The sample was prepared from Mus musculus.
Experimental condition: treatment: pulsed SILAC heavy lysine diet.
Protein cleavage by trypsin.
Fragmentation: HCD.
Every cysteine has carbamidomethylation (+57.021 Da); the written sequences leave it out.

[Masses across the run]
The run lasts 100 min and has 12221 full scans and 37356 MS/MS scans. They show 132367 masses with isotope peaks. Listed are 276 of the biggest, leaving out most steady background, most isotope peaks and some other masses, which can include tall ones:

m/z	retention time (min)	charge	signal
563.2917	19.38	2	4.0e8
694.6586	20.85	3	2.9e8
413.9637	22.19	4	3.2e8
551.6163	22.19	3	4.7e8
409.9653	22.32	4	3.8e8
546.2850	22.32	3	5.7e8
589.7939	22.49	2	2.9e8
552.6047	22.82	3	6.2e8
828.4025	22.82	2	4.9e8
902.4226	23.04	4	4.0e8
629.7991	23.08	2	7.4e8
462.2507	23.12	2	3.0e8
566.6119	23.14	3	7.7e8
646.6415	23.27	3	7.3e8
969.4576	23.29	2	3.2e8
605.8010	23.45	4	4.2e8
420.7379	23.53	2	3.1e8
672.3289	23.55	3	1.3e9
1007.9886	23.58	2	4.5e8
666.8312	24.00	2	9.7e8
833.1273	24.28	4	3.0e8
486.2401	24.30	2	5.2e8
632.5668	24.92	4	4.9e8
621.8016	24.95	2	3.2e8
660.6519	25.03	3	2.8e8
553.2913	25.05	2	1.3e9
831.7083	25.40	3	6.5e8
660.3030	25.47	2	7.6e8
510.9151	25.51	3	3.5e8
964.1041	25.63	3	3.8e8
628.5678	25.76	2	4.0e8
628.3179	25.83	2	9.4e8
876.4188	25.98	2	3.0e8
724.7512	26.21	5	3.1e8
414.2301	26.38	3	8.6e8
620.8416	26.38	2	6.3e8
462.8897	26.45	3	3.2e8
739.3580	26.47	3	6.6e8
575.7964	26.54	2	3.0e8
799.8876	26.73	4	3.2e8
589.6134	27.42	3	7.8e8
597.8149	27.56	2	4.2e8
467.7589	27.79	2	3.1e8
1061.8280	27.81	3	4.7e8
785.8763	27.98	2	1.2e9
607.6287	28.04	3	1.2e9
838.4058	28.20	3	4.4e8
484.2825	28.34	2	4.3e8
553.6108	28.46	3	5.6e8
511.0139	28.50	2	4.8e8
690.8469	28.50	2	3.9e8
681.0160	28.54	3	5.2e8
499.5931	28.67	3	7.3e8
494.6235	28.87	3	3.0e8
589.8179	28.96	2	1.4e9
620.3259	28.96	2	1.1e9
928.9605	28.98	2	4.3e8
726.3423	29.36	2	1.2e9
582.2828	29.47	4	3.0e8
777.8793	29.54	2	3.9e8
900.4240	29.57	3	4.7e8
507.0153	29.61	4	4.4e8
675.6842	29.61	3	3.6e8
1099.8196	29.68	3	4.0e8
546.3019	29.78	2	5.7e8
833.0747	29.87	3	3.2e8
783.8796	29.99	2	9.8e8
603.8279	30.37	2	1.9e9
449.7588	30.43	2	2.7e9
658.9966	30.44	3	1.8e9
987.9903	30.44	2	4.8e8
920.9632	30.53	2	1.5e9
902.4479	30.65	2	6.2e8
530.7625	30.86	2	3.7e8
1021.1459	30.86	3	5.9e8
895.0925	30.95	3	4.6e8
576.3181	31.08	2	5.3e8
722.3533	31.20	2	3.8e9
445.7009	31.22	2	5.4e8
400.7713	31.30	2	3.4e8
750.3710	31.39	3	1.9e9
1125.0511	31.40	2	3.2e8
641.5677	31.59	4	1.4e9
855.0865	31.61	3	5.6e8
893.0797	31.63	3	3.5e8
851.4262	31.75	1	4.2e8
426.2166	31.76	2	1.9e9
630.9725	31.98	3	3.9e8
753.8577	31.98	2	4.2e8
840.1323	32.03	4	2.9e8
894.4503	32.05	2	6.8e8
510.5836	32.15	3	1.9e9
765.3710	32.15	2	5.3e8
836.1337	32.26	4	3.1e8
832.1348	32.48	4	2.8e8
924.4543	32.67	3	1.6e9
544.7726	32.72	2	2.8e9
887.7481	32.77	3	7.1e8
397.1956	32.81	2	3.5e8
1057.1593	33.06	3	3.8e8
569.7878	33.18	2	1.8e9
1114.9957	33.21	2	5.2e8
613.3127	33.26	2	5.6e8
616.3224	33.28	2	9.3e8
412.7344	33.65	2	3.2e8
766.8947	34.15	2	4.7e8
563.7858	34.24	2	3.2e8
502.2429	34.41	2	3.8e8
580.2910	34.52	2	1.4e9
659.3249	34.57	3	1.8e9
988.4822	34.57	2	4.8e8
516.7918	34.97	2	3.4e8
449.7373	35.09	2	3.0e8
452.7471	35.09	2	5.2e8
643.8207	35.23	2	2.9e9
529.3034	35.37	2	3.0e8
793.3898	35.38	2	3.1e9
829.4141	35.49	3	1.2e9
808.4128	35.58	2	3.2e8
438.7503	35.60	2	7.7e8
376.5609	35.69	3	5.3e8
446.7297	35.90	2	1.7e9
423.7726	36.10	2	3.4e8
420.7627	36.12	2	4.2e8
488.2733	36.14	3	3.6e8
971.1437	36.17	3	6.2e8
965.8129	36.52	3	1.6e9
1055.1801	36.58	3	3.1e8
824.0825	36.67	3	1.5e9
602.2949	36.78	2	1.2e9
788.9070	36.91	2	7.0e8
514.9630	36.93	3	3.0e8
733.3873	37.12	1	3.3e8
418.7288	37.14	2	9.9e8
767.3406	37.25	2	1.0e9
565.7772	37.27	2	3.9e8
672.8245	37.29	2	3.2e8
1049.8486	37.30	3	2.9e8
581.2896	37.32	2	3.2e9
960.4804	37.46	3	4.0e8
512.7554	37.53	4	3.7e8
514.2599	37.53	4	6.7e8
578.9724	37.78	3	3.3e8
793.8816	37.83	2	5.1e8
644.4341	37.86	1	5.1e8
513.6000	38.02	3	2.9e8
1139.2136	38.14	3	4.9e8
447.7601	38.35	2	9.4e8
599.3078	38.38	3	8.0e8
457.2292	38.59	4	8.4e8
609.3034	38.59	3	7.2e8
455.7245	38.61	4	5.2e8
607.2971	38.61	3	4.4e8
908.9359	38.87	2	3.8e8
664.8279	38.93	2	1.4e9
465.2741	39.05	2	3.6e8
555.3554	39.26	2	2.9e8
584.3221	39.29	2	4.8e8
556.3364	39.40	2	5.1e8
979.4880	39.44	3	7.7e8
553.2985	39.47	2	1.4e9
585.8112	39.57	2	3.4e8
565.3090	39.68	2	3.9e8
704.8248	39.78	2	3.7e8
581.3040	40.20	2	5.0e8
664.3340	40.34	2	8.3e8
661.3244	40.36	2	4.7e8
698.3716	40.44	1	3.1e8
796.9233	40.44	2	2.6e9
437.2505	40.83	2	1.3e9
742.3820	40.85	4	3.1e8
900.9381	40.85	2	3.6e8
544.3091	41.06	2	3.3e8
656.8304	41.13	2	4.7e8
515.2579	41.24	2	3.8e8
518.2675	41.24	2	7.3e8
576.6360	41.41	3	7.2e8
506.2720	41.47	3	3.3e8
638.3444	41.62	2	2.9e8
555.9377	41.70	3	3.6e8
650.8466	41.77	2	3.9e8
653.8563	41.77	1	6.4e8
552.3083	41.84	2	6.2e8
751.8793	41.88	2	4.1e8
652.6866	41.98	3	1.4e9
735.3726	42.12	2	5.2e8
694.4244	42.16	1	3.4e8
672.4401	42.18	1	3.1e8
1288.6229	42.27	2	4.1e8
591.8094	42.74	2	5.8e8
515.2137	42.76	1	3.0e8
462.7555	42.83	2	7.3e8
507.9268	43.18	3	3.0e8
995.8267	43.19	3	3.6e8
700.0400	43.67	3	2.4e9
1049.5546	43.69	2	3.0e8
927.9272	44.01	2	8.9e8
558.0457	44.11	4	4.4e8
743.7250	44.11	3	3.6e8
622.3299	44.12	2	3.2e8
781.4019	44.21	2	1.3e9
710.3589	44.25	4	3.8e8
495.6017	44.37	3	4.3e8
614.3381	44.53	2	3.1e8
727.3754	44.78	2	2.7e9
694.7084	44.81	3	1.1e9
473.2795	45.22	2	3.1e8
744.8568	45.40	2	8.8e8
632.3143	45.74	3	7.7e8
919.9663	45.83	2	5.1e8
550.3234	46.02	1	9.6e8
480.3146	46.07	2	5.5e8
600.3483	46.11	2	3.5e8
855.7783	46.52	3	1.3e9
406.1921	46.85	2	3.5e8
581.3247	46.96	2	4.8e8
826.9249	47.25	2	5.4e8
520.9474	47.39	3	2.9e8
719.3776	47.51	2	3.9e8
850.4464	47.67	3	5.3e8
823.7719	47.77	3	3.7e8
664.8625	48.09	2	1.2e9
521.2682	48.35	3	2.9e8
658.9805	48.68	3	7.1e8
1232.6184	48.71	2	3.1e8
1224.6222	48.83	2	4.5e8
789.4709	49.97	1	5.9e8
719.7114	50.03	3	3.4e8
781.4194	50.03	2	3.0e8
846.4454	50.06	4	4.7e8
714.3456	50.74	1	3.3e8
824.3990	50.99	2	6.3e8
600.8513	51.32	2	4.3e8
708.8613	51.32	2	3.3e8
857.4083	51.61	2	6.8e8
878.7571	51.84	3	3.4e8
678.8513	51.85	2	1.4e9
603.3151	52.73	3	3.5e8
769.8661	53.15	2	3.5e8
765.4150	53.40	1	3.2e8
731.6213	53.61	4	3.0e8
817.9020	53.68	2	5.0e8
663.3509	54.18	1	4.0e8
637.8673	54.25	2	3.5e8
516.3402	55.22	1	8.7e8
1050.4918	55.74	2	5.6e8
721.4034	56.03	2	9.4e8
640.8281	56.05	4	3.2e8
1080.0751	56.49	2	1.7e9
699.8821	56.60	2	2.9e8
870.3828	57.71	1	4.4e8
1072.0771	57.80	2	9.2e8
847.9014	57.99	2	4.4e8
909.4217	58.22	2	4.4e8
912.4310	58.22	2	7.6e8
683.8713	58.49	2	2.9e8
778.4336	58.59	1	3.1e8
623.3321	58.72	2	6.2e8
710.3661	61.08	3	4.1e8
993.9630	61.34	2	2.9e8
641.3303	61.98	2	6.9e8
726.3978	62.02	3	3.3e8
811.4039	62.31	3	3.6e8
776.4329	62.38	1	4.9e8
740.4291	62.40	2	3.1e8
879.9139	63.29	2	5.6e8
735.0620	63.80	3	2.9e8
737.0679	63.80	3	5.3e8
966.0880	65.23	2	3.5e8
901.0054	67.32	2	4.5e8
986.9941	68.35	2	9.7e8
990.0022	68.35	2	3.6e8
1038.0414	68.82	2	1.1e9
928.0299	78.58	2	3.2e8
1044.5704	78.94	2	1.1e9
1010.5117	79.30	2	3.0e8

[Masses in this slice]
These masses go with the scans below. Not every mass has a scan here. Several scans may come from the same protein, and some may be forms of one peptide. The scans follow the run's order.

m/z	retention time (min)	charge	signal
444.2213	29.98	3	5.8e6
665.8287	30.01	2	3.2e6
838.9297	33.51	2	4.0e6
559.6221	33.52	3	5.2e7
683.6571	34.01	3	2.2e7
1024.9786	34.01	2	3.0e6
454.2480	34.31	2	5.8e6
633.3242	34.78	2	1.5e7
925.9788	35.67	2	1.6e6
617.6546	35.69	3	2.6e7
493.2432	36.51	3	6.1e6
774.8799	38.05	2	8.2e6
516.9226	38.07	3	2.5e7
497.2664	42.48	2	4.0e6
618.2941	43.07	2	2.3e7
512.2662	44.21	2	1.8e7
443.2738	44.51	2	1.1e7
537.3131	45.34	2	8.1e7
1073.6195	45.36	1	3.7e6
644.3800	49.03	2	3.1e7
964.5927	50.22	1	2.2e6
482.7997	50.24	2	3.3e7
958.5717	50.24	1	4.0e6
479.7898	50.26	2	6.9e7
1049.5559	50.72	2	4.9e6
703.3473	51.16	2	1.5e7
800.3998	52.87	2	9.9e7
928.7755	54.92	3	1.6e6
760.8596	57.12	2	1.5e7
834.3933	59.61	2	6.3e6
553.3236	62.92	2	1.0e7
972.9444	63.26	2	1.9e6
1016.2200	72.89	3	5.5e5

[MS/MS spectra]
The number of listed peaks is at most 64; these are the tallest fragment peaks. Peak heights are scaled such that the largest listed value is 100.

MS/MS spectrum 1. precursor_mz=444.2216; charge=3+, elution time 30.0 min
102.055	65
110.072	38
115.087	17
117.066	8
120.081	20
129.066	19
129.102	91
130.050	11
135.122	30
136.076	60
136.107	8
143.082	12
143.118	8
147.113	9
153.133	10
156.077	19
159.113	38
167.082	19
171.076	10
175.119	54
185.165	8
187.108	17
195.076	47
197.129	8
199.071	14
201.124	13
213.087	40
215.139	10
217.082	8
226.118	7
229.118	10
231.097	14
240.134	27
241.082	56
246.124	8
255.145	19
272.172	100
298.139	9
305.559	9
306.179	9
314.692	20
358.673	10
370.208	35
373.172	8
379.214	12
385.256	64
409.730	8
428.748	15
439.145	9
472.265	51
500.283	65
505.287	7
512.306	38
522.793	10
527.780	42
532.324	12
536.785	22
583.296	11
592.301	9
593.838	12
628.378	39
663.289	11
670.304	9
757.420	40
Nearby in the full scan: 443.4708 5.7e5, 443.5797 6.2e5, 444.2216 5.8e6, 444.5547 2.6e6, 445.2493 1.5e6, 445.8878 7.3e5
Match: EEESVEKDIPR
How sure: 99%
Protein: Chitinase-like protein 3 (Chil3, O35744)
Ions assigned:
mz,ion
102.055,a1
159.113,SV-28 internal
175.119,y1
187.108,SV internal
199.071,ES-18 internal
201.124,VE-28 internal
217.082,ES internal
229.118,VE internal
231.097,a2
241.082,b2-18
255.145,y2-17
272.172,y2
306.179,y5-17^2+
314.692,y5^2+
370.208,y6-18^2+
373.172,EKD internal
379.214,y6^2+
385.256,y3
428.748,y7^2+
472.265,y8^2+
500.283,y4
527.780,y9-18^2+
536.785,y9^2+
592.301,y10-18^2+
628.378,y5
757.420,y6

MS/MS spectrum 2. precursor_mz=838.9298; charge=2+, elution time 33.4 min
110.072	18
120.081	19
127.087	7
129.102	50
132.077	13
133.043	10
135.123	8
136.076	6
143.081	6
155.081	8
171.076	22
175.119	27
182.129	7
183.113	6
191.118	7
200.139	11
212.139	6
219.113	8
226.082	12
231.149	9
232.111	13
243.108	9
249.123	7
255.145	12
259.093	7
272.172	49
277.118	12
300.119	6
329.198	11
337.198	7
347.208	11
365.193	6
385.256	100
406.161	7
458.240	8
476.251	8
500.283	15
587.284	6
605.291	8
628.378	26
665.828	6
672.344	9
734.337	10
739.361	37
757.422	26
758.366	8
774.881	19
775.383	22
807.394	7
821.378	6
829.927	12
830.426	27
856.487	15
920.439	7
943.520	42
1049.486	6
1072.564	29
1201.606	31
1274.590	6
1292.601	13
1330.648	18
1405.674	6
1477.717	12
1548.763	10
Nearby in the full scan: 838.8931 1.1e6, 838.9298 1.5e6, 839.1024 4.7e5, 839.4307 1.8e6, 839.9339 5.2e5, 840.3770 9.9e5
Against scan 1, the neutral mass is about 346.20 Da heavier. Shared peaks include that scan's y1, y2, y3, y4, y5 and y6.
Match: KAFEEESVEKDIPR
How sure: 99%
Protein: Chitinase-like protein 3 (Chil3, O35744)
Ions assigned:
mz,ion
120.081,imm(F)
175.119,y1
182.129,b2-18
183.113,b2-17
191.118,AF-28 internal
200.139,b2
219.113,AF internal
249.123,FE-28 internal
255.145,y2-17
259.093,EE internal
272.172,y2
277.118,FE internal
329.198,b3-18
347.208,b3
385.256,y3
406.161,FEE internal
458.240,b4-18
476.251,b4
500.283,y4
587.284,b5-18
605.291,b5
628.378,y5
665.828,y11^2+
734.337,b6
739.361,y12^2+
757.422,y6
774.881,y13^2+
775.383,y13^2+ 13C
829.927,precursor-18^2+
856.487,y7
920.439,b8
943.520,y8
1049.486,b9
1072.564,y9
1201.606,y10
1274.590,b11-18
1292.601,b11
1330.648,y11
1405.674,b12
1477.717,y12
1548.763,y13

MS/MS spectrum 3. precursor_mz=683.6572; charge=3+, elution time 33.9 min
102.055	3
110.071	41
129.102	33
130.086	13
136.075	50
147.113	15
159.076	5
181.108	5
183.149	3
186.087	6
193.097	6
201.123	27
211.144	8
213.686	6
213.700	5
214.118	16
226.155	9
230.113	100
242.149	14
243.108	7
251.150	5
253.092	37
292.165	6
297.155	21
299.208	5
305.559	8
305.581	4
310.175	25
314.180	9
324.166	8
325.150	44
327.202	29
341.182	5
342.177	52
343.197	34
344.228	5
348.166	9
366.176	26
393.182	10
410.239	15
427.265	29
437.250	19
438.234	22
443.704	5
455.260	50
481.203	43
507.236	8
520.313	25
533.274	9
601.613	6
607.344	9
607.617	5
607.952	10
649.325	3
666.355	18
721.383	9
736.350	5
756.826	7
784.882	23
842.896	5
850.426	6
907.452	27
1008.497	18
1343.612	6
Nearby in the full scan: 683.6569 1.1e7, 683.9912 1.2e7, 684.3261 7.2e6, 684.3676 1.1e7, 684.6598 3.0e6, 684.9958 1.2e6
Match: DLHDPKDGYTGENSPLYK
How sure: 99%
Protein: Chitinase-like protein 3 (Chil3, O35744)
Ions assigned:
mz,ion
102.055,imm(E)
110.071,imm(H)
129.102,y1-18
130.086,y1-17
136.075,imm(Y)
147.113,y1
201.123,a2
292.165,y2-18
310.175,y2
341.182,DPK internal
348.166,b3-18
366.176,b3
481.203,b4
520.313,y4
607.344,y5
607.617,y16^3+
607.952,y16^3+ 13C
721.383,y6
736.350,y13^2+
784.882,y14^2+
850.426,y7
907.452,y8
1008.497,y9
1343.612,y12

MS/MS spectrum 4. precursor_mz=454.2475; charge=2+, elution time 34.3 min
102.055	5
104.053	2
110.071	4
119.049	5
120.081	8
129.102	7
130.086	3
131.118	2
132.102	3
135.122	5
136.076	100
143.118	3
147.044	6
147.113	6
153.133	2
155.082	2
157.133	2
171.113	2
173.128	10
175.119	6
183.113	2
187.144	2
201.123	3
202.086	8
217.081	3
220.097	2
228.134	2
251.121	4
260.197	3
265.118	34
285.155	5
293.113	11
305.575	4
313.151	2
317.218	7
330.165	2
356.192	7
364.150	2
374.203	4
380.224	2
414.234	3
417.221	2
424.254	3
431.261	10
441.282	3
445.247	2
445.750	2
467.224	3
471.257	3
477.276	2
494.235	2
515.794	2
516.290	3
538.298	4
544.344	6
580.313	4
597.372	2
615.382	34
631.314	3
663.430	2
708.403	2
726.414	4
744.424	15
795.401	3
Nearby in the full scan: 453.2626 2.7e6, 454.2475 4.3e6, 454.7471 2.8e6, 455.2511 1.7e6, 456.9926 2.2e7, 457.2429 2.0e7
Match: YEALNGLK
How sure: 99%
Protein: Chitinase-like protein 3 (Chil3, O35744) (or a close relative)
Ions assigned:
mz,ion
102.055,imm(E)
129.102,y1-18
130.086,y1-17
136.076,imm(Y)
143.118,GL-28 internal
147.113,y1
171.113,GL internal
228.134,LN internal
260.197,y2
265.118,a2
285.155,LNG internal
293.113,b2
317.218,y3
356.192,ALNG internal
364.150,b3
414.234,y4-17
431.261,y4
544.344,y5
615.382,y6
726.414,y7-18
744.424,y7

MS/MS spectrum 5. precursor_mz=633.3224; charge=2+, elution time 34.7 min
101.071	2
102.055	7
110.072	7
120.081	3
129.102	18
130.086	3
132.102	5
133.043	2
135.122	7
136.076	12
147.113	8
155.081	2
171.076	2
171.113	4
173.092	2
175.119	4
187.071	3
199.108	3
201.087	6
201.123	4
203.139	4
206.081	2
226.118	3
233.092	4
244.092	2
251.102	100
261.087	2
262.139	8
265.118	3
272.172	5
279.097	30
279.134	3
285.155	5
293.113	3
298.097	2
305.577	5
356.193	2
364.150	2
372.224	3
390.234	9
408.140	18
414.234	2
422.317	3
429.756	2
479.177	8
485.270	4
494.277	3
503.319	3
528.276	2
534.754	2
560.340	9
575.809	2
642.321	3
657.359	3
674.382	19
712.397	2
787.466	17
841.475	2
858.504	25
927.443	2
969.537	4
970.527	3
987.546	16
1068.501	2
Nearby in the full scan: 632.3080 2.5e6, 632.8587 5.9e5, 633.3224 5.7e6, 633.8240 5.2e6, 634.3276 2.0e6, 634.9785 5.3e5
Match: DYEALNGLKDK
How sure: 99%
Protein: Chitinase-like protein 3 (Chil3, O35744)
Ions assigned:
mz,ion
102.055,imm(E)
129.102,y1-18
130.086,y1-17
136.076,imm(Y)
147.113,y1
171.113,GL internal
173.092,EA-28 internal
201.087,EA internal
251.102,a2
261.087,b2-18
262.139,y2
265.118,YE-28 internal
279.097,b2
285.155,LNG internal
293.113,YE internal
356.193,ALNG internal
364.150,YEA internal
372.224,y3-18
390.234,y3
408.140,b3
414.234,GLKD internal
429.756,y8^2+
479.177,b4
485.270,y9-18^2+
494.277,y9^2+
503.319,y4
560.340,y5
575.809,y10^2+
657.359,y6-17
674.382,y6
787.466,y7
841.475,y8-17
858.504,y8
969.537,y9-18
970.527,y9-17
987.546,y9

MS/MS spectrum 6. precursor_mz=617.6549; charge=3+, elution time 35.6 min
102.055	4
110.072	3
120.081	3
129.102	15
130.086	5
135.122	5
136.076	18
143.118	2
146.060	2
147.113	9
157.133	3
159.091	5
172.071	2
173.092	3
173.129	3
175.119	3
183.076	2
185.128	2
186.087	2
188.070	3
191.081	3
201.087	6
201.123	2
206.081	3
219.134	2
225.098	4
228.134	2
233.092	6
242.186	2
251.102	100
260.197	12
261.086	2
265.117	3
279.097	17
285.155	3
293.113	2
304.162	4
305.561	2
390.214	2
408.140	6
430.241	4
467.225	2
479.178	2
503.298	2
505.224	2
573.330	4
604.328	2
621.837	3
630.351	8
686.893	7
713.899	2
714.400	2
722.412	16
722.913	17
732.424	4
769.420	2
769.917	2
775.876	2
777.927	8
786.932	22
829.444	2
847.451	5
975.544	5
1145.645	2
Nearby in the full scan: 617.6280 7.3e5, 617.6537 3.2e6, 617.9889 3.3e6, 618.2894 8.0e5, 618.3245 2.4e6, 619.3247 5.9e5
Against scan 5, the neutral mass is about 585.31 Da heavier. Recurring here: scan 5's b2, b3, b4 and y1. Moved by the same mass, divided by the ion's charge: that scan's y2 to 847.451 (y7 here), y3 to 975.544 (y8 here), y5 to 1145.645 (y10 here), y8^2+ to 722.412 (y13^2+ here), y9^2+ to 786.932 (y14^2+ here).
Match: DYEALNGLKDKNTELK
How sure: 99%
Protein: Chitinase-like protein 3 (Chil3, O35744)
Ions assigned:
mz,ion
102.055,imm(E)
129.102,y1-18
130.086,y1-17
136.076,imm(Y)
147.113,y1
157.133,AL-28 internal
172.071,NG internal
173.092,EA-28 internal
183.076,EA-18 internal
185.128,AL internal
201.087,EA internal
228.134,LN internal
242.186,y2-18
251.102,a2
260.197,y2
261.086,b2-18
265.117,YE-28 internal
279.097,b2
285.155,LNG internal
293.113,YE internal
408.140,b3
479.178,b4
573.330,y10^2+
604.328,y5
621.837,y11-17^2+
630.351,y11^2+
686.893,y12^2+
713.899,y13-17^2+
714.400,y13-17^2+ 13C
722.412,y13^2+
722.913,y13^2+ 13C
732.424,y6
777.927,y14-18^2+
786.932,y14^2+
829.444,y7-18
847.451,y7
975.544,y8
1145.645,y10

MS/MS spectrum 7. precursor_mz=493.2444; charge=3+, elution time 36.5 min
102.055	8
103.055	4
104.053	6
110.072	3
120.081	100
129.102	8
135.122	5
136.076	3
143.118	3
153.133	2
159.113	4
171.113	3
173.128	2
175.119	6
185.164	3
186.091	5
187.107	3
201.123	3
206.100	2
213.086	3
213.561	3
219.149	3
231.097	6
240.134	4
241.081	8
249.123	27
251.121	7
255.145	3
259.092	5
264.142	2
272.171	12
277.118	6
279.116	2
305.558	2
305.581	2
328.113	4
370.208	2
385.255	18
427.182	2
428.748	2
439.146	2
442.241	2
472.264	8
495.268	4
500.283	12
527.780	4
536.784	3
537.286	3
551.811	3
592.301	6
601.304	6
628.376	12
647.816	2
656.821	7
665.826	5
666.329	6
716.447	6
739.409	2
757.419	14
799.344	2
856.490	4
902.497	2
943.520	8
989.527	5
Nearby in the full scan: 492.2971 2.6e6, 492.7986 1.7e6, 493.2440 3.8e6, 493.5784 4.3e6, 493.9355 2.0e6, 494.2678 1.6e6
Against scan 1, this peptide measures about 147.07 Da heavier. Recurring here: that scan's y2, y3, y4, y5, y6, y7^2+, y8^2+ and y9^2+.
Match: FEEESVEKDIPR
How sure: 99%
Protein: Chitinase-like protein 3 (Chil3, O35744)
Ions assigned:
mz,ion
102.055,imm(E)
120.081,imm(F)
159.113,SV-28 internal
175.119,y1
187.107,SV internal
231.097,EE-28 internal
241.081,EE-18 internal
249.123,a2
255.145,y2-17
259.092,EE internal
272.171,y2
277.118,b2
370.208,y6-18^2+
385.255,y3
428.748,y7^2+
472.264,y8^2+
500.283,y4
527.780,y9-18^2+
536.784,y9^2+
537.286,y9^2+ 13C
592.301,y10-18^2+
601.304,y10^2+
628.376,y5
656.821,y11-18^2+
665.826,y11^2+
666.329,y11^2+ 13C
739.409,y6-18
757.419,y6
856.490,y7
943.520,y8

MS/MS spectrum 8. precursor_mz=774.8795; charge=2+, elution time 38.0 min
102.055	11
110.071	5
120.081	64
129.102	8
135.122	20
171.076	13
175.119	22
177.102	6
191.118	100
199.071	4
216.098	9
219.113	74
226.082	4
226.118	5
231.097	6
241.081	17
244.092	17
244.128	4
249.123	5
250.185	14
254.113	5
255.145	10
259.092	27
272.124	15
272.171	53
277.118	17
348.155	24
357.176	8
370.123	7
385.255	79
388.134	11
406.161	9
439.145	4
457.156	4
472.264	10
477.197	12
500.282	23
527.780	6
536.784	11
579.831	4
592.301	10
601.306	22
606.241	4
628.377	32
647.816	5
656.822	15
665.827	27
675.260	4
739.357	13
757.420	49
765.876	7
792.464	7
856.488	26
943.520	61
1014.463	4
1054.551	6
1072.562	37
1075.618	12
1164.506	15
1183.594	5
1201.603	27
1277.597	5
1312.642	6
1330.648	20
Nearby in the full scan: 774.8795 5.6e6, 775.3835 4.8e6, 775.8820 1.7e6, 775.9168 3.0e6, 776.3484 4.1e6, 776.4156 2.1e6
Compared with scan 7, this peptide measures about 71.03 Da heavier. Shared peaks include scan 7's y5, y6, y7, y8, y8^2+, y9^2+, y10^2+ and y11^2+. Moved by the same mass: scan 7's b2 to 348.155 (b3 here).
Match: AFEEESVEKDIPR
How sure: 99%
Protein: Chitinase-like protein 3 (Chil3, O35744)
Ions assigned:
mz,ion
102.055,imm(E)
120.081,imm(F)
175.119,y1
191.118,a2
219.113,b2
231.097,EE-28 internal
241.081,EE-18 internal
244.128,KD internal
249.123,FE-28 internal
255.145,y2-17
259.092,EE internal
272.171,y2
277.118,FE internal
348.155,b3
370.123,EEE-18 internal
385.255,y3
388.134,EEE internal
406.161,FEE internal
472.264,y8^2+
477.197,b4
500.282,y4
527.780,y9-18^2+
536.784,y9^2+
592.301,y10-18^2+
601.306,y10^2+
606.241,b5
628.377,y5
656.822,y11-18^2+
665.827,y11^2+
675.260,b6-18
739.357,y12^2+
757.420,y6
765.876,precursor-18^2+
856.488,y7
943.520,y8
1054.551,y9-18
1072.562,y9
1164.506,b10
1183.594,y10-18
1201.603,y10
1277.597,b11
1312.642,y11-18
1330.648,y11

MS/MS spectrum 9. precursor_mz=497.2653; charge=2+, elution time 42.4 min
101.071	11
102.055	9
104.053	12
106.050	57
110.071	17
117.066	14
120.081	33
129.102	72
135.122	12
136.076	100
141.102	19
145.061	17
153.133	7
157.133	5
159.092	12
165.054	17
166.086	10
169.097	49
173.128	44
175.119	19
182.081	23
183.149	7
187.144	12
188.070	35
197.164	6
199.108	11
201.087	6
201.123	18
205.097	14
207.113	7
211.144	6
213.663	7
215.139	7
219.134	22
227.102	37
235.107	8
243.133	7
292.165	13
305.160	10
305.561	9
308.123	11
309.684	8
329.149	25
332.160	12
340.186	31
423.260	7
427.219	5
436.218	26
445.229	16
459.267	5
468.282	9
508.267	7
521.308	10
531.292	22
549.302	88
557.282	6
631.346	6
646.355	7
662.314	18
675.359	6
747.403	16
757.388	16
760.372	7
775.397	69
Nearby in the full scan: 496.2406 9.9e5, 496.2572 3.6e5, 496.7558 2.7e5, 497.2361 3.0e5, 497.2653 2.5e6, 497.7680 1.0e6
Match: SGYKIPELS
How sure: 99%
Protein: Chitinase-like protein 3 (Chil3, O35744) (or a close relative)
Ions assigned:
mz,ion
102.055,imm(E)
106.050,y1
117.066,a2
136.076,imm(Y)
145.061,b2
201.123,y2-18
219.134,y2
308.123,b3
340.186,IPE internal
427.219,y4-18
436.218,b4
445.229,y4
468.282,KIPE internal
521.308,a5
531.292,b5-18
549.302,b5
646.355,b6
747.403,a7
757.388,b7-18
775.397,b7

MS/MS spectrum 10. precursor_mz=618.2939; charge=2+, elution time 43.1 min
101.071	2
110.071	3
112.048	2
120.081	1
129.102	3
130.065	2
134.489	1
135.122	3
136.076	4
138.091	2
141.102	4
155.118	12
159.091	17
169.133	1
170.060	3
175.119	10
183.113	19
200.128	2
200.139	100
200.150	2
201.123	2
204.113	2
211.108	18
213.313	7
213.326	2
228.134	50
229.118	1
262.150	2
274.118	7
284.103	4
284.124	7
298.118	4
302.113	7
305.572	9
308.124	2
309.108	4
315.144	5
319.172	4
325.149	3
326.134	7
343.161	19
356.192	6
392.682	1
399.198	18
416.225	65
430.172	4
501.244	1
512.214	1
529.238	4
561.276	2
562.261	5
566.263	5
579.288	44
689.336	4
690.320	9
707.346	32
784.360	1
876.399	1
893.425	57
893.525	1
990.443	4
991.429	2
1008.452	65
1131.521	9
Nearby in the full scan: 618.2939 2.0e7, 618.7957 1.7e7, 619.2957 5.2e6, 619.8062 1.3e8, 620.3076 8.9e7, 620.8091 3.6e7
Match: NLDWQYPGSR
How sure: 99%
Protein: Chitinase-like protein 3 (Chil3, O35744) (or a close relative)
Ions assigned:
mz,ion
101.071,imm(Q)
136.076,imm(Y)
159.091,imm(W)
175.119,y1
200.139,a2
201.123,LD-28 internal
211.108,b2-17
228.134,b2
229.118,LD internal
262.150,y2
274.118,DW-28 internal
302.113,DW internal
315.144,WQ internal
319.172,y3
325.149,b3-18
326.134,b3-17
343.161,b3
399.198,y4-17
416.225,y4
430.172,DWQ internal
501.244,a4
512.214,b4-17
529.238,b4
561.276,y9^2+
562.261,y5-17
579.288,y5
689.336,y6-18
690.320,y6-17
707.346,y6
876.399,y7-17
893.425,y7
990.443,y8-18
991.429,y8-17
1008.452,y8

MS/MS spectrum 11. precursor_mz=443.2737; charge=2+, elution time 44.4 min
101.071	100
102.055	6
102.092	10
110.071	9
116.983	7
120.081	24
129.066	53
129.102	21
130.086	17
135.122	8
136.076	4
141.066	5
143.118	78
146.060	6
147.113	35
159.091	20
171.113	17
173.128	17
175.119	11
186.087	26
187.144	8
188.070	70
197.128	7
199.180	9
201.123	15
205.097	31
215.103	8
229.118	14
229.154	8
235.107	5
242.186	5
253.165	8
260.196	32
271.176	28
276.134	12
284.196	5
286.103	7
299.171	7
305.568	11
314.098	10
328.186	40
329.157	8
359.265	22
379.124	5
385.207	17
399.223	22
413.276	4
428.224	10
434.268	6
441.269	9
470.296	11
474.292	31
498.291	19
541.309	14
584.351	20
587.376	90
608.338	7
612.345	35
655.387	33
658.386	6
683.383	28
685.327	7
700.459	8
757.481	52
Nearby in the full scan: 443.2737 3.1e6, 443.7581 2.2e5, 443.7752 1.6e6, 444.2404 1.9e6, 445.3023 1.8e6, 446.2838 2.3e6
Match: GAGIIDVIK
How sure: 99%
Protein: Chitinase-like protein 3 (Chil3, O35744)
Ions assigned:
mz,ion
101.071,a2
129.066,b2
129.102,y1-18
130.086,y1-17
147.113,y1
186.087,b3
242.186,y2-18
260.196,y2
271.176,a4
284.196,GII internal
299.171,b4
328.186,IDV internal
359.265,y3
399.223,GIID internal
434.268,precursor-18^2+
441.269,IIDV internal
474.292,y4
587.376,y5
608.338,b7-18
700.459,y6
757.481,y7

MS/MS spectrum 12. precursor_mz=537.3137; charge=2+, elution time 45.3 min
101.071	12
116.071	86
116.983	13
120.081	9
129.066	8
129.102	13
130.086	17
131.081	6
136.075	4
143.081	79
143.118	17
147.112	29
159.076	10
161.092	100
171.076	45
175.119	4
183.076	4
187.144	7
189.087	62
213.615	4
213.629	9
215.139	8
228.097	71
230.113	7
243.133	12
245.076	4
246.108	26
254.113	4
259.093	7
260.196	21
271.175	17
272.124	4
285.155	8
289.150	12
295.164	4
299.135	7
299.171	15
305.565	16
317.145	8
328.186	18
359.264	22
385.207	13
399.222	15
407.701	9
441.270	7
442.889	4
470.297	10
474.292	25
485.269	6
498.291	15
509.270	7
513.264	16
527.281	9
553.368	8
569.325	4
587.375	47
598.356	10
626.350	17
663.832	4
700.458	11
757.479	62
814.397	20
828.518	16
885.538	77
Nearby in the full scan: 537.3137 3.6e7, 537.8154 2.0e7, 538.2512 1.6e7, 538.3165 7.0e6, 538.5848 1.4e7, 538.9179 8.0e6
Relative to scan 11, this peptide measures about 188.08 Da heavier. The peaks in common include that scan's y1, y2, y3, y4, y5, y6 and y7. Moved by the same mass: that scan's b2 to 317.145 (b4 here).
Match: STGAGIIDVIK
How sure: 99%
Protein: Chitinase-like protein 3 (Chil3, O35744)
Ions assigned:
mz,ion
101.071,GA-28 internal
129.066,GA internal
129.102,y1-18
130.086,y1-17
131.081,TG-28 internal
147.112,y1
159.076,TG internal
161.092,a2
171.076,b2-18
189.087,b2
228.097,b3-18
230.113,TGA internal
246.108,b3
260.196,y2
289.150,a4
299.135,b4-18
299.171,GAGI internal
317.145,b4
328.186,IDV internal
359.264,y3
399.222,GIID internal
441.270,IIDV internal
474.292,y4
587.375,y5
700.458,y6
757.479,y7
828.518,y8
885.538,y9

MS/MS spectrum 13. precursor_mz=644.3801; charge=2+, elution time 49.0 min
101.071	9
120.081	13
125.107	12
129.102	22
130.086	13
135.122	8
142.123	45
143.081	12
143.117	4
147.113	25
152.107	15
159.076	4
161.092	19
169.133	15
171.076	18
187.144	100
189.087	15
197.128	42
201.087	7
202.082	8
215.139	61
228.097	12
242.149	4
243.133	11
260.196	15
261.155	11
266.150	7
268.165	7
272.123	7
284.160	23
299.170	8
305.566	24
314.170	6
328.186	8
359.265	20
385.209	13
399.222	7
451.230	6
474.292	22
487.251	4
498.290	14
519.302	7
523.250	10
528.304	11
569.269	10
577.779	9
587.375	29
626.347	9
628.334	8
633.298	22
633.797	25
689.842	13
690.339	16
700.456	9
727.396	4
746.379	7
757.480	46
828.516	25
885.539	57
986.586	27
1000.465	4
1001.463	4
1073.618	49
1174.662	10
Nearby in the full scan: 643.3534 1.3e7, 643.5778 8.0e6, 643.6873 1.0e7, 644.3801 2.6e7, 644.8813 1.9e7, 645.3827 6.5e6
Relative to scan 12, this peptide measures about 214.13 Da heavier. Shared peaks include that scan's y2, y3, y4, y5, y6, y7, y8 and y9.
Match: LTSTGAGIIDVIK
How sure: 99%
Protein: Chitinase-like protein 3 (Chil3, O35744)
Ions assigned:
mz,ion
129.102,y1-18
130.086,y1-17
147.113,y1
159.076,TG internal
161.092,TS-28 internal
171.076,TS-18 internal
187.144,a2
189.087,TS internal
197.128,b2-18
215.139,b2
242.149,AGI internal
260.196,y2
284.160,b3-18
299.170,GAGI internal
328.186,IDV internal
359.265,y3
385.209,b4-18
399.222,GIID internal
474.292,y4
528.304,y11-18^2+
587.375,y5
700.456,y6
757.480,y7
828.516,y8
885.539,y9
986.586,y10
1073.618,y11
1174.662,y12

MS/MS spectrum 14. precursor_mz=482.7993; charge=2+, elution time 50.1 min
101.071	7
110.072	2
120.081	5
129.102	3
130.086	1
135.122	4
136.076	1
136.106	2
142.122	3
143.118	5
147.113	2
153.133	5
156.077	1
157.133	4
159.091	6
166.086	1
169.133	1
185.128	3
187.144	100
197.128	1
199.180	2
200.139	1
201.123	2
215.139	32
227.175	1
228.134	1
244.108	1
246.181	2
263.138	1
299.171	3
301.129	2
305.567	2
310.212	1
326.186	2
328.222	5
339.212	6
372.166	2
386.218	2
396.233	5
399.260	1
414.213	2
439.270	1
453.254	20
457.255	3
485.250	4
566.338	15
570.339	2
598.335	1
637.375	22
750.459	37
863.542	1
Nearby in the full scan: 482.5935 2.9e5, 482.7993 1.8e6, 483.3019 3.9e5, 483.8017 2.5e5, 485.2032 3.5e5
Match: TLLAIGGWK[Label:13C(6)]
How sure: 99%
Protein: Chitinase-like protein 3 (Chil3, O35744) (or a close relative)
Ions assigned:
mz,ion
135.122,y1-18
136.106,y1-17
153.133,y1
157.133,LA-28 internal
159.091,imm(W)
185.128,LA internal
187.144,a2
197.128,b2-18
199.180,LL-28 internal
215.139,b2
227.175,LL internal
228.134,IGG internal
244.108,GW internal
299.171,AIGG internal
301.129,GGW internal
310.212,b3-18
328.222,b3
339.212,y2
396.233,y3
399.260,b4
414.213,IGGW internal
453.254,y4
566.338,y5
637.375,y6
750.459,y7
863.542,y8

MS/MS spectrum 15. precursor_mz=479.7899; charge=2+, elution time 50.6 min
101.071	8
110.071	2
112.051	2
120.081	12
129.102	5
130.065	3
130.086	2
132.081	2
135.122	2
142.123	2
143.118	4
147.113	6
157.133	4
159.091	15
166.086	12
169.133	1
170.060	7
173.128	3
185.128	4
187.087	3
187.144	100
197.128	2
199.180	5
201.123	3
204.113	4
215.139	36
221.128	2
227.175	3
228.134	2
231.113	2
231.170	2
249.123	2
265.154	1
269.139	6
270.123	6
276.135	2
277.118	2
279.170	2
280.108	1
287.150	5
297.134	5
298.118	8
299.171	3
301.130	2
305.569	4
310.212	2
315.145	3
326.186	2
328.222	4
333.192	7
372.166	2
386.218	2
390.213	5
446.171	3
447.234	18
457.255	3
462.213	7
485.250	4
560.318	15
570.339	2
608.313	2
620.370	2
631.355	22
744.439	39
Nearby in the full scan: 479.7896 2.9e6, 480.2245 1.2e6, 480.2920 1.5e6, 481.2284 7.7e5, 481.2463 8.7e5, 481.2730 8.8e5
Compared with scan 14, this peptide measures about 6.02 Da lighter. Shared peaks include scan 14's b2 and b3. Moved by the same mass: that scan's y1 to 147.113, y2 to 333.192, y3 to 390.213, y4 to 447.234, y5 to 560.318.
Match: TLLAIGGWK
How sure: 99%
Protein: Chitinase-like protein 3 (Chil3, O35744) (or a close relative)
Ions assigned:
mz,ion
129.102,y1-18
130.086,y1-17
147.113,y1
157.133,LA-28 internal
159.091,imm(W)
185.128,LA internal
187.144,a2
197.128,b2-18
199.180,LL-28 internal
215.139,b2
227.175,LL internal
228.134,IGG internal
299.171,AIGG internal
301.130,GGW internal
310.212,b3-18
328.222,b3
333.192,y2
390.213,y3
447.234,y4
560.318,y5
631.355,y6
744.439,y7

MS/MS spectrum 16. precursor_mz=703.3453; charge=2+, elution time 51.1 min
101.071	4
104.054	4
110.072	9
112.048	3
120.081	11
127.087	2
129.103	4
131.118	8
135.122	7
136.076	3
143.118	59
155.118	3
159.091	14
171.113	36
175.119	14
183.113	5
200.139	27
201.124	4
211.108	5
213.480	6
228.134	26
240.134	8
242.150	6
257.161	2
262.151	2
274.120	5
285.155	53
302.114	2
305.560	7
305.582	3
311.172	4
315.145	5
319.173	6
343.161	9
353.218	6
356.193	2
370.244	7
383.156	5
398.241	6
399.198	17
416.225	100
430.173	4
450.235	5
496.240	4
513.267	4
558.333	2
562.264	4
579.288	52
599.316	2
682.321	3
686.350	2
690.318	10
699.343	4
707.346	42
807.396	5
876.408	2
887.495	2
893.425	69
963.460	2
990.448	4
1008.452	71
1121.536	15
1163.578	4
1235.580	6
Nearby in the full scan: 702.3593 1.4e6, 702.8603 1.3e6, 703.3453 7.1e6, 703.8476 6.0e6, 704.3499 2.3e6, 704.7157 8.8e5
Relative to scan 10, the neutral mass is about 170.10 Da heavier. Recurring here: scan 10's y1, y2, y3, y4, y5, y6, y7 and y8. Moved by the same mass: that scan's b2 to 398.241 (b4 here), b3 to 513.267 (b5 here), b4 to 699.343 (b6 here).
Match: GLNLDWQYPGSR
How sure: 99%
Protein: Chitinase-like protein 3 (Chil3, O35744) (or a close relative)
Ions assigned:
mz,ion
101.071,imm(Q)
136.076,imm(Y)
143.118,a2
159.091,imm(W)
171.113,b2
175.119,y1
200.139,LN-28 internal
228.134,LN internal
257.161,a3
262.151,y2
274.120,DW-28 internal
285.155,b3
302.114,DW internal
315.145,WQ internal
319.173,y3
343.161,NLD internal
370.244,a4
398.241,b4
399.198,y4-17
416.225,y4
430.173,DWQ internal
496.240,b5-17
513.267,b5
562.264,y5-17
579.288,y5
682.321,b6-17
690.318,y6-17
699.343,b6
707.346,y6
893.425,y7
990.448,y8-18
1008.452,y8
1121.536,y9
1235.580,y10

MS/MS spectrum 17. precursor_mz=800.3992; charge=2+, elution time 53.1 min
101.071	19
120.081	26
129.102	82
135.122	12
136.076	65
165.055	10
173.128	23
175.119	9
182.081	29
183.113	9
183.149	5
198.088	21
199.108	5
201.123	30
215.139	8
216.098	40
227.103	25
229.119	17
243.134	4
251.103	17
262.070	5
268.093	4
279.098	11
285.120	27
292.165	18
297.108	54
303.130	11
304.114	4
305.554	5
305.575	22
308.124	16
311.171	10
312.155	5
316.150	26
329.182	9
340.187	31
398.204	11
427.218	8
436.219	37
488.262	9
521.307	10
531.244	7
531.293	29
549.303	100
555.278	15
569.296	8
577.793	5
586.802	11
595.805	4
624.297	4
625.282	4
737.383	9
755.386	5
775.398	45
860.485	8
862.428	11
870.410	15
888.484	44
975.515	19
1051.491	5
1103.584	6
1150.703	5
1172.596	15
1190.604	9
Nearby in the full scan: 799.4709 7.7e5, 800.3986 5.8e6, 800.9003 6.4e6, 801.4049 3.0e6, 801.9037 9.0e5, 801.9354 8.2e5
Relative to scan 9, the neutral mass is about 606.27 Da heavier. The peaks in common include scan 9's b3, b4, b5 and b7. Shifted by that mass: that scan's y4 to 1051.491 (y9 here).
Match: SGYKIPELSQSLDY
How sure: 99%
Protein: Chitinase-like protein 3 (Chil3, O35744) (or a close relative)
Ions assigned:
mz,ion
101.071,imm(Q)
136.076,imm(Y)
173.128,LS-28 internal
182.081,y1
183.113,LS-18 internal
198.088,SQ-18 internal
199.108,PE-28 internal
201.123,LS internal
215.139,EL-28 internal
216.098,SQ internal
227.103,PE internal
229.119,LD internal
243.134,EL internal
279.098,y2-18
285.120,SQS-18 internal
292.165,YK internal
297.108,y2
303.130,SQS internal
308.124,b3
311.171,LSQ-18 internal
316.150,SLD internal
329.182,LSQ internal
340.187,IPE internal
427.218,PELS internal
436.219,b4
488.262,b9^2+
521.307,a5
531.293,b5-18
549.303,b5
555.278,PELSQ internal
586.802,b11-18^2+
595.805,b11^2+
625.282,y5
775.398,b7
860.485,a8
888.484,b8
975.515,b9
1051.491,y9
1172.596,b11-18
1190.604,b11

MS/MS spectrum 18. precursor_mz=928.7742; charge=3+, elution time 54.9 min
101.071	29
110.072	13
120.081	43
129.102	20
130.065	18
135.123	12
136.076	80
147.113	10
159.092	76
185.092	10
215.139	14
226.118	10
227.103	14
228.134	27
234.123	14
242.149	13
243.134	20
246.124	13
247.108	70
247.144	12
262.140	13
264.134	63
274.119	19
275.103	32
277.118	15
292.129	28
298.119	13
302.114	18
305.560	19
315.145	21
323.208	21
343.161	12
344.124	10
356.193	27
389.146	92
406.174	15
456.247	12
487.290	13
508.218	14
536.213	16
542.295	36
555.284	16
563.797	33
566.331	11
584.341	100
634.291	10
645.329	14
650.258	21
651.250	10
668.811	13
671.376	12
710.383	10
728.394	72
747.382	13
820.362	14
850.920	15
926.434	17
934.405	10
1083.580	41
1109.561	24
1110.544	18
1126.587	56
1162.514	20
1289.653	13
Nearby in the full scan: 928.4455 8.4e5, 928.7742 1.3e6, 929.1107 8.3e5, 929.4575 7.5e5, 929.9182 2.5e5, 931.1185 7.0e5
Match: QYNFDGLNLDWQ[Deamidated]YPGSRGSPPKDK as its M+1 isotope
How sure: 70%
Other possibilities: QYNFDGLNLDWQYPGSRGSPPKDK as its M+2 isotope, 15%; other, 15%
Protein: Chitinase-like protein 3 (Chil3, O35744) (or a close relative)
Ions assigned (first sequence):
mz,ion
101.071,a1
120.081,imm(F)
129.102,y1-18
136.076,imm(Y)
147.113,y1
159.092,imm(W)
185.092,SP internal
228.134,LN internal
262.140,y2
264.134,a2
274.119,b2-18
275.103,b2-17
292.129,b2
302.114,DW internal
323.208,PPK internal
343.161,NLD internal
356.193,y7-17^2+
389.146,b3-17
406.174,b3
456.247,LNLD internal
487.290,y4
536.213,b4-17
566.331,y5-18
584.341,y5
650.258,b5-18
651.250,b5-17
671.376,y6
710.383,y7-18
728.394,y7
820.362,b7-18
934.405,b8-18
1162.514,b10-18

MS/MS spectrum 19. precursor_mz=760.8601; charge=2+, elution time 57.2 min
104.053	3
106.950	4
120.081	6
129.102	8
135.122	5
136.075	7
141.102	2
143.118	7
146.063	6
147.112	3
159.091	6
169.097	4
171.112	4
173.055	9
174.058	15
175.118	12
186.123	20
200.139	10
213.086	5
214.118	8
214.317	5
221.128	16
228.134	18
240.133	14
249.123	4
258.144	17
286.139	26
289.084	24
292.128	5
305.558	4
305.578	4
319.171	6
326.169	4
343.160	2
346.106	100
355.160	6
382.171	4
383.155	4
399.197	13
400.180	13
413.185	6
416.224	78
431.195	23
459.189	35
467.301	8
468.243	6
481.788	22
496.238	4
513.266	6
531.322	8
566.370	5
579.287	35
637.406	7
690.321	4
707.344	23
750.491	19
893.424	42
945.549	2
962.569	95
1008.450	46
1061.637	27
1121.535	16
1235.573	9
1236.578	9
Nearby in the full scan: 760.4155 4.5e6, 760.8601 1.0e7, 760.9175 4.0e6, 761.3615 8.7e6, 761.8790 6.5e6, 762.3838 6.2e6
Against scan 16, the neutral mass is about 115.03 Da heavier. The peaks in common include that scan's y3, y4, y5, y6, y7, y8, y9 and y10. Moved by the same mass: that scan's b2 to 286.139 (b3 here), b3 to 400.180 (b4 here), b4 to 513.266 (b5 here).
Match: DGLNLDWQYPGSR
How sure: 99%
Protein: Chitinase-like protein 3 (Chil3, O35744) (or a close relative)
Ions assigned:
mz,ion
136.075,imm(Y)
159.091,imm(W)
173.055,b2
175.118,y1
258.144,a3
286.139,b3
319.171,y3
343.160,NLD internal
382.171,b4-18
383.155,b4-17
399.197,y4-17
400.180,b4
416.224,y4
496.238,b5-17
513.266,b5
579.287,y5
690.321,y6-17
707.344,y6
893.424,y7
1008.450,y8
1121.535,y9
1235.573,y10
1236.578,y10 13C

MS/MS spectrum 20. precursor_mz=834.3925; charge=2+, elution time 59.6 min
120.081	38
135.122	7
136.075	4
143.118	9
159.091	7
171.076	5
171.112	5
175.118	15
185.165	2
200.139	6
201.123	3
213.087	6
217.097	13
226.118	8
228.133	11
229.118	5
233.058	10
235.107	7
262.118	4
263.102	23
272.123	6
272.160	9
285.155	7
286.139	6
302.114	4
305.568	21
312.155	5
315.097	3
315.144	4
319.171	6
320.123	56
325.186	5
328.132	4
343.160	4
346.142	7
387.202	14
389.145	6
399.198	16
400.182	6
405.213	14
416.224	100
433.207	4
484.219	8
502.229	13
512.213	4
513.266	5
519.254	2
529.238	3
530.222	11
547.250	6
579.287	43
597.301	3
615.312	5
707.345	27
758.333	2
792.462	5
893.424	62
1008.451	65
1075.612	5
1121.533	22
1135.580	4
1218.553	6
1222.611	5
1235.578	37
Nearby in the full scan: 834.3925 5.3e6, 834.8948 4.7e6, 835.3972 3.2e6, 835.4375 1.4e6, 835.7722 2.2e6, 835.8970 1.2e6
Relative to scan 19, this peptide measures about 147.06 Da heavier. Shared peaks include that scan's y3, y4, y5, y6, y7, y8, y9 and y10. Shifted by that mass: scan 19's b2 to 320.123 (b3 here), b3 to 433.207 (b4 here), b4 to 547.250 (b5 here).
Match: FDGLNLDWQYPGSR
How sure: 99%
Protein: Chitinase-like protein 3 (Chil3, O35744) (or a close relative)
Ions assigned:
mz,ion
120.081,imm(F)
136.075,imm(Y)
143.118,GL-28 internal
159.091,imm(W)
171.112,GL internal
175.118,y1
200.139,LN-28 internal
201.123,LD-28 internal
228.133,LN internal
229.118,LD internal
235.107,a2
263.102,b2
285.155,GLN internal
286.139,DGL internal
302.114,b3-18
315.144,WQ internal
319.171,y3
320.123,b3
343.160,NLD internal
399.198,y4-17
400.182,DGLN internal
405.213,a4
416.224,y4
433.207,b4
519.254,a5
529.238,b5-18
530.222,b5-17
547.250,b5
579.287,y5
707.345,y6
758.333,b7-17
893.424,y7
1008.451,y8
1121.533,y9
1218.553,y10-17
1235.578,y10

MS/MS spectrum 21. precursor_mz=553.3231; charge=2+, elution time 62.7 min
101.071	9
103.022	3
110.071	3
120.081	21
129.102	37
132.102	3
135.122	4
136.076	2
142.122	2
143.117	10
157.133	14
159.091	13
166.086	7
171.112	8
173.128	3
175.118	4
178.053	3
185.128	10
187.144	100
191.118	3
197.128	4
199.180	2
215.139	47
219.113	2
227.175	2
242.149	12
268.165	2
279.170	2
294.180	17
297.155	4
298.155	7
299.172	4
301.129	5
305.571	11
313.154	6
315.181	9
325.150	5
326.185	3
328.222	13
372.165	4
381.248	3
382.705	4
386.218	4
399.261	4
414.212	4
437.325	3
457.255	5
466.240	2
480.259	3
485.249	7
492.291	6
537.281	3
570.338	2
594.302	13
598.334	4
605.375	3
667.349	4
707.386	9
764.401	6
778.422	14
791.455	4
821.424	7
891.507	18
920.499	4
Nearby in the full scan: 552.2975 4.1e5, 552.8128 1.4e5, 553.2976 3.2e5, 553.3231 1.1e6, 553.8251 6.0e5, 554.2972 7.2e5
Against scan 15, the neutral mass is about 147.07 Da heavier. The peaks in common include that scan's b2 and b3. Shifted by that mass: scan 15's y1 to 294.180 (y2 here), y2 to 480.259 (y3 here), y3 to 537.281 (y4 here), y4 to 594.302 (y5 here), y5 to 707.386 (y6 here).
Match: TLLAIGGWKF
How sure: 99%
Protein: Chitinase-like protein 3 (Chil3, O35744) (or a close relative)
Ions assigned:
mz,ion
120.081,imm(F)
143.117,IG-28 internal
157.133,LA-28 internal
159.091,imm(W)
166.086,y1
171.112,IG internal
185.128,LA internal
187.144,a2
197.128,b2-18
199.180,LL-28 internal
215.139,b2
227.175,LL internal
242.149,AIG internal
294.180,y2
299.172,AIGG internal
301.129,GGW internal
315.181,WK internal
328.222,b3
381.248,b4-18
399.261,b4
414.212,IGGW internal
480.259,y3
537.281,y4
594.302,y5
707.386,y6
778.422,y7
891.507,y8

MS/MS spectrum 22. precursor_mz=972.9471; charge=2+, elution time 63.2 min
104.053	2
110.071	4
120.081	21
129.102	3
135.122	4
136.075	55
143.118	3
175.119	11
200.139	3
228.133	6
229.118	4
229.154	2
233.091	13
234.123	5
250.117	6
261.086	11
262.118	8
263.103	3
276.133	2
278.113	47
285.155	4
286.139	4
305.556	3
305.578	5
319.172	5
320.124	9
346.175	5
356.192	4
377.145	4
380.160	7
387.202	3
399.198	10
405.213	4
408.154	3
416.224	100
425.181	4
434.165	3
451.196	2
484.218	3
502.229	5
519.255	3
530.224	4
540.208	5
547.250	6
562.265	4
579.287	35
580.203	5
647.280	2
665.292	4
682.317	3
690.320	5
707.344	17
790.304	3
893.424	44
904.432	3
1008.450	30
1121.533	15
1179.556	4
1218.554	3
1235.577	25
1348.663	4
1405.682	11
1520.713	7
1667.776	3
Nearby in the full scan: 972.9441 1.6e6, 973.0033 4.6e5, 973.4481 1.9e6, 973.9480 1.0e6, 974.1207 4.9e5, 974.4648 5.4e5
Against scan 20, the neutral mass is about 277.11 Da heavier. The peaks in common include scan 20's y3, y4, y5, y6, y7, y8, y9 and y10. Shifted by that mass: that scan's b2 to 540.208 (b4 here).
Match: YNFDGLNLDWQYPGSR
How sure: 99%
Protein: Chitinase-like protein 3 (Chil3, O35744) (or a close relative)
Ions assigned:
mz,ion
120.081,imm(F)
136.075,imm(Y)
175.119,y1
200.139,LN-28 internal
228.133,LN internal
229.118,LD internal
234.123,NF-28 internal
250.117,a2
261.086,b2-17
262.118,NF internal
263.103,FD internal
278.113,b2
285.155,GLN internal
286.139,DGL internal
319.172,y3
320.124,FDG internal
377.145,NFD internal
399.198,y4-17
408.154,b3-17
416.224,y4
425.181,b3
434.165,NFDG internal
540.208,b4
562.265,y5-17
579.287,y5
580.203,b5-17
690.320,y6-17
707.344,y6
893.424,y7
1008.450,y8
1121.533,y9
1218.554,y10-17
1235.577,y10
1348.663,y11
1405.682,y12
1520.713,y13
1667.776,y14

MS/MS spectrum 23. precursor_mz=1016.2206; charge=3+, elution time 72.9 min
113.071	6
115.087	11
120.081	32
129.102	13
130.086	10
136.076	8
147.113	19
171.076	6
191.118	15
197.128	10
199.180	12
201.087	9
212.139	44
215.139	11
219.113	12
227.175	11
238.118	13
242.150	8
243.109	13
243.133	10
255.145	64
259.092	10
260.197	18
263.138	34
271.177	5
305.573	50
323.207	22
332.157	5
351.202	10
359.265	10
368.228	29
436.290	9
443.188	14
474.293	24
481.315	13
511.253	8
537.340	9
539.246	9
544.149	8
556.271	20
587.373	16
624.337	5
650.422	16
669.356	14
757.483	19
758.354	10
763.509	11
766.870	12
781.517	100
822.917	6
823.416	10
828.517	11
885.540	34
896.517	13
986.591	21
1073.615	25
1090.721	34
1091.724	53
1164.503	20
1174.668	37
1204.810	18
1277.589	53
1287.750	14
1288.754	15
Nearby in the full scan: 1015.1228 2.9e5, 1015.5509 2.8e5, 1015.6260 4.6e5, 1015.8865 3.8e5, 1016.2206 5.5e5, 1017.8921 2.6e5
Match: AFEEESVEKDIPRLLLTSTGAGIIDVIK as its M+3 isotope
How sure: 90%
Protein: Chitinase-like protein 3 (Chil3, O35744)
Ions assigned:
mz,ion
120.081,imm(F)
129.102,y1-18
130.086,y1-17
147.113,y1
191.118,a2
219.113,b2
242.150,AGI internal
260.197,y2
359.265,y3
474.293,y4
587.373,y5
757.483,y7
828.517,y8
885.540,y9
986.591,y10
1073.615,y11
1164.503,b10
1174.668,y12
1277.589,b11
1287.750,y13
1288.754,y13 13C

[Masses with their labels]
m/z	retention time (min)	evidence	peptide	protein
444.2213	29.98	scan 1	EEESVEKDIPR	Chil3
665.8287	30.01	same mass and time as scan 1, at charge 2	EEESVEKDIPR	Chil3
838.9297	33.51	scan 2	KAFEEESVEKDIPR	Chil3
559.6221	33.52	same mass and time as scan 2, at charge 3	KAFEEESVEKDIPR	Chil3
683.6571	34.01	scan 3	DLHDPKDGYTGENSPLYK	Chil3
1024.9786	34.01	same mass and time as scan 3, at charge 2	DLHDPKDGYTGENSPLYK	Chil3
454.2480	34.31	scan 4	YEALNGLK	Chil3 (or a close relative)
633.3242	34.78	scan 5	DYEALNGLKDK	Chil3
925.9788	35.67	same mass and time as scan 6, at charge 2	DYEALNGLKDKNTELK	Chil3
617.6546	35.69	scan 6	DYEALNGLKDKNTELK	Chil3
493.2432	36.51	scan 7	FEEESVEKDIPR	Chil3
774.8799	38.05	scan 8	AFEEESVEKDIPR	Chil3
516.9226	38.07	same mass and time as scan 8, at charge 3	AFEEESVEKDIPR	Chil3
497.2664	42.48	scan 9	SGYKIPELS	Chil3 (or a close relative)
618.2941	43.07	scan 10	NLDWQYPGSR	Chil3 (or a close relative)
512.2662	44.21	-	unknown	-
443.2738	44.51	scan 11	GAGIIDVIK	Chil3
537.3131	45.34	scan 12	STGAGIIDVIK	Chil3
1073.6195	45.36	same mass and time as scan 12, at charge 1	STGAGIIDVIK	Chil3
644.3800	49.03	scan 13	LTSTGAGIIDVIK	Chil3
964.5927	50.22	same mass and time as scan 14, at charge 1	TLLAIGGWK[Label:13C(6)]	Chil3 (or a close relative)
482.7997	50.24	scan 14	TLLAIGGWK[Label:13C(6)]	Chil3 (or a close relative)
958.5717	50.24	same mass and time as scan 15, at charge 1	TLLAIGGWK	Chil3 (or a close relative)
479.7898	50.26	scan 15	TLLAIGGWK	Chil3 (or a close relative)
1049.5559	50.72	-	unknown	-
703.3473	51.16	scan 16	GLNLDWQYPGSR	Chil3 (or a close relative)
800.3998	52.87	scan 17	SGYKIPELSQSLDY	Chil3 (or a close relative)
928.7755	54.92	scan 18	QYNFDGLNLDWQ[Deamidated]YPGSRGSPPKDK as its M+1 isotope (uncertain)	Chil3 (or a close relative)
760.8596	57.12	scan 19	DGLNLDWQYPGSR	Chil3 (or a close relative)
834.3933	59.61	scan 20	FDGLNLDWQYPGSR	Chil3 (or a close relative)
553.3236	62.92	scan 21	TLLAIGGWKF	Chil3 (or a close relative)
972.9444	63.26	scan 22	YNFDGLNLDWQYPGSR	Chil3 (or a close relative)
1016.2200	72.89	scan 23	AFEEESVEKDIPRLLLTSTGAGIIDVIK as its M+3 isotope	Chil3

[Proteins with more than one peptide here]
- Scans 1, 2, 3, 4, 5, 6, 7, 8, 9, 10, 11, 12, 13, 14, 15, 16, 17, 18, 19, 20, 21, 22 and 23: 22 peptides of Chitinase-like protein 3 (Chil3, O35744). These scans cover residues 76-101, 129-152, 164-206 and 213-230 of its 398 residues. 11 of the peptides could also come from a close relative.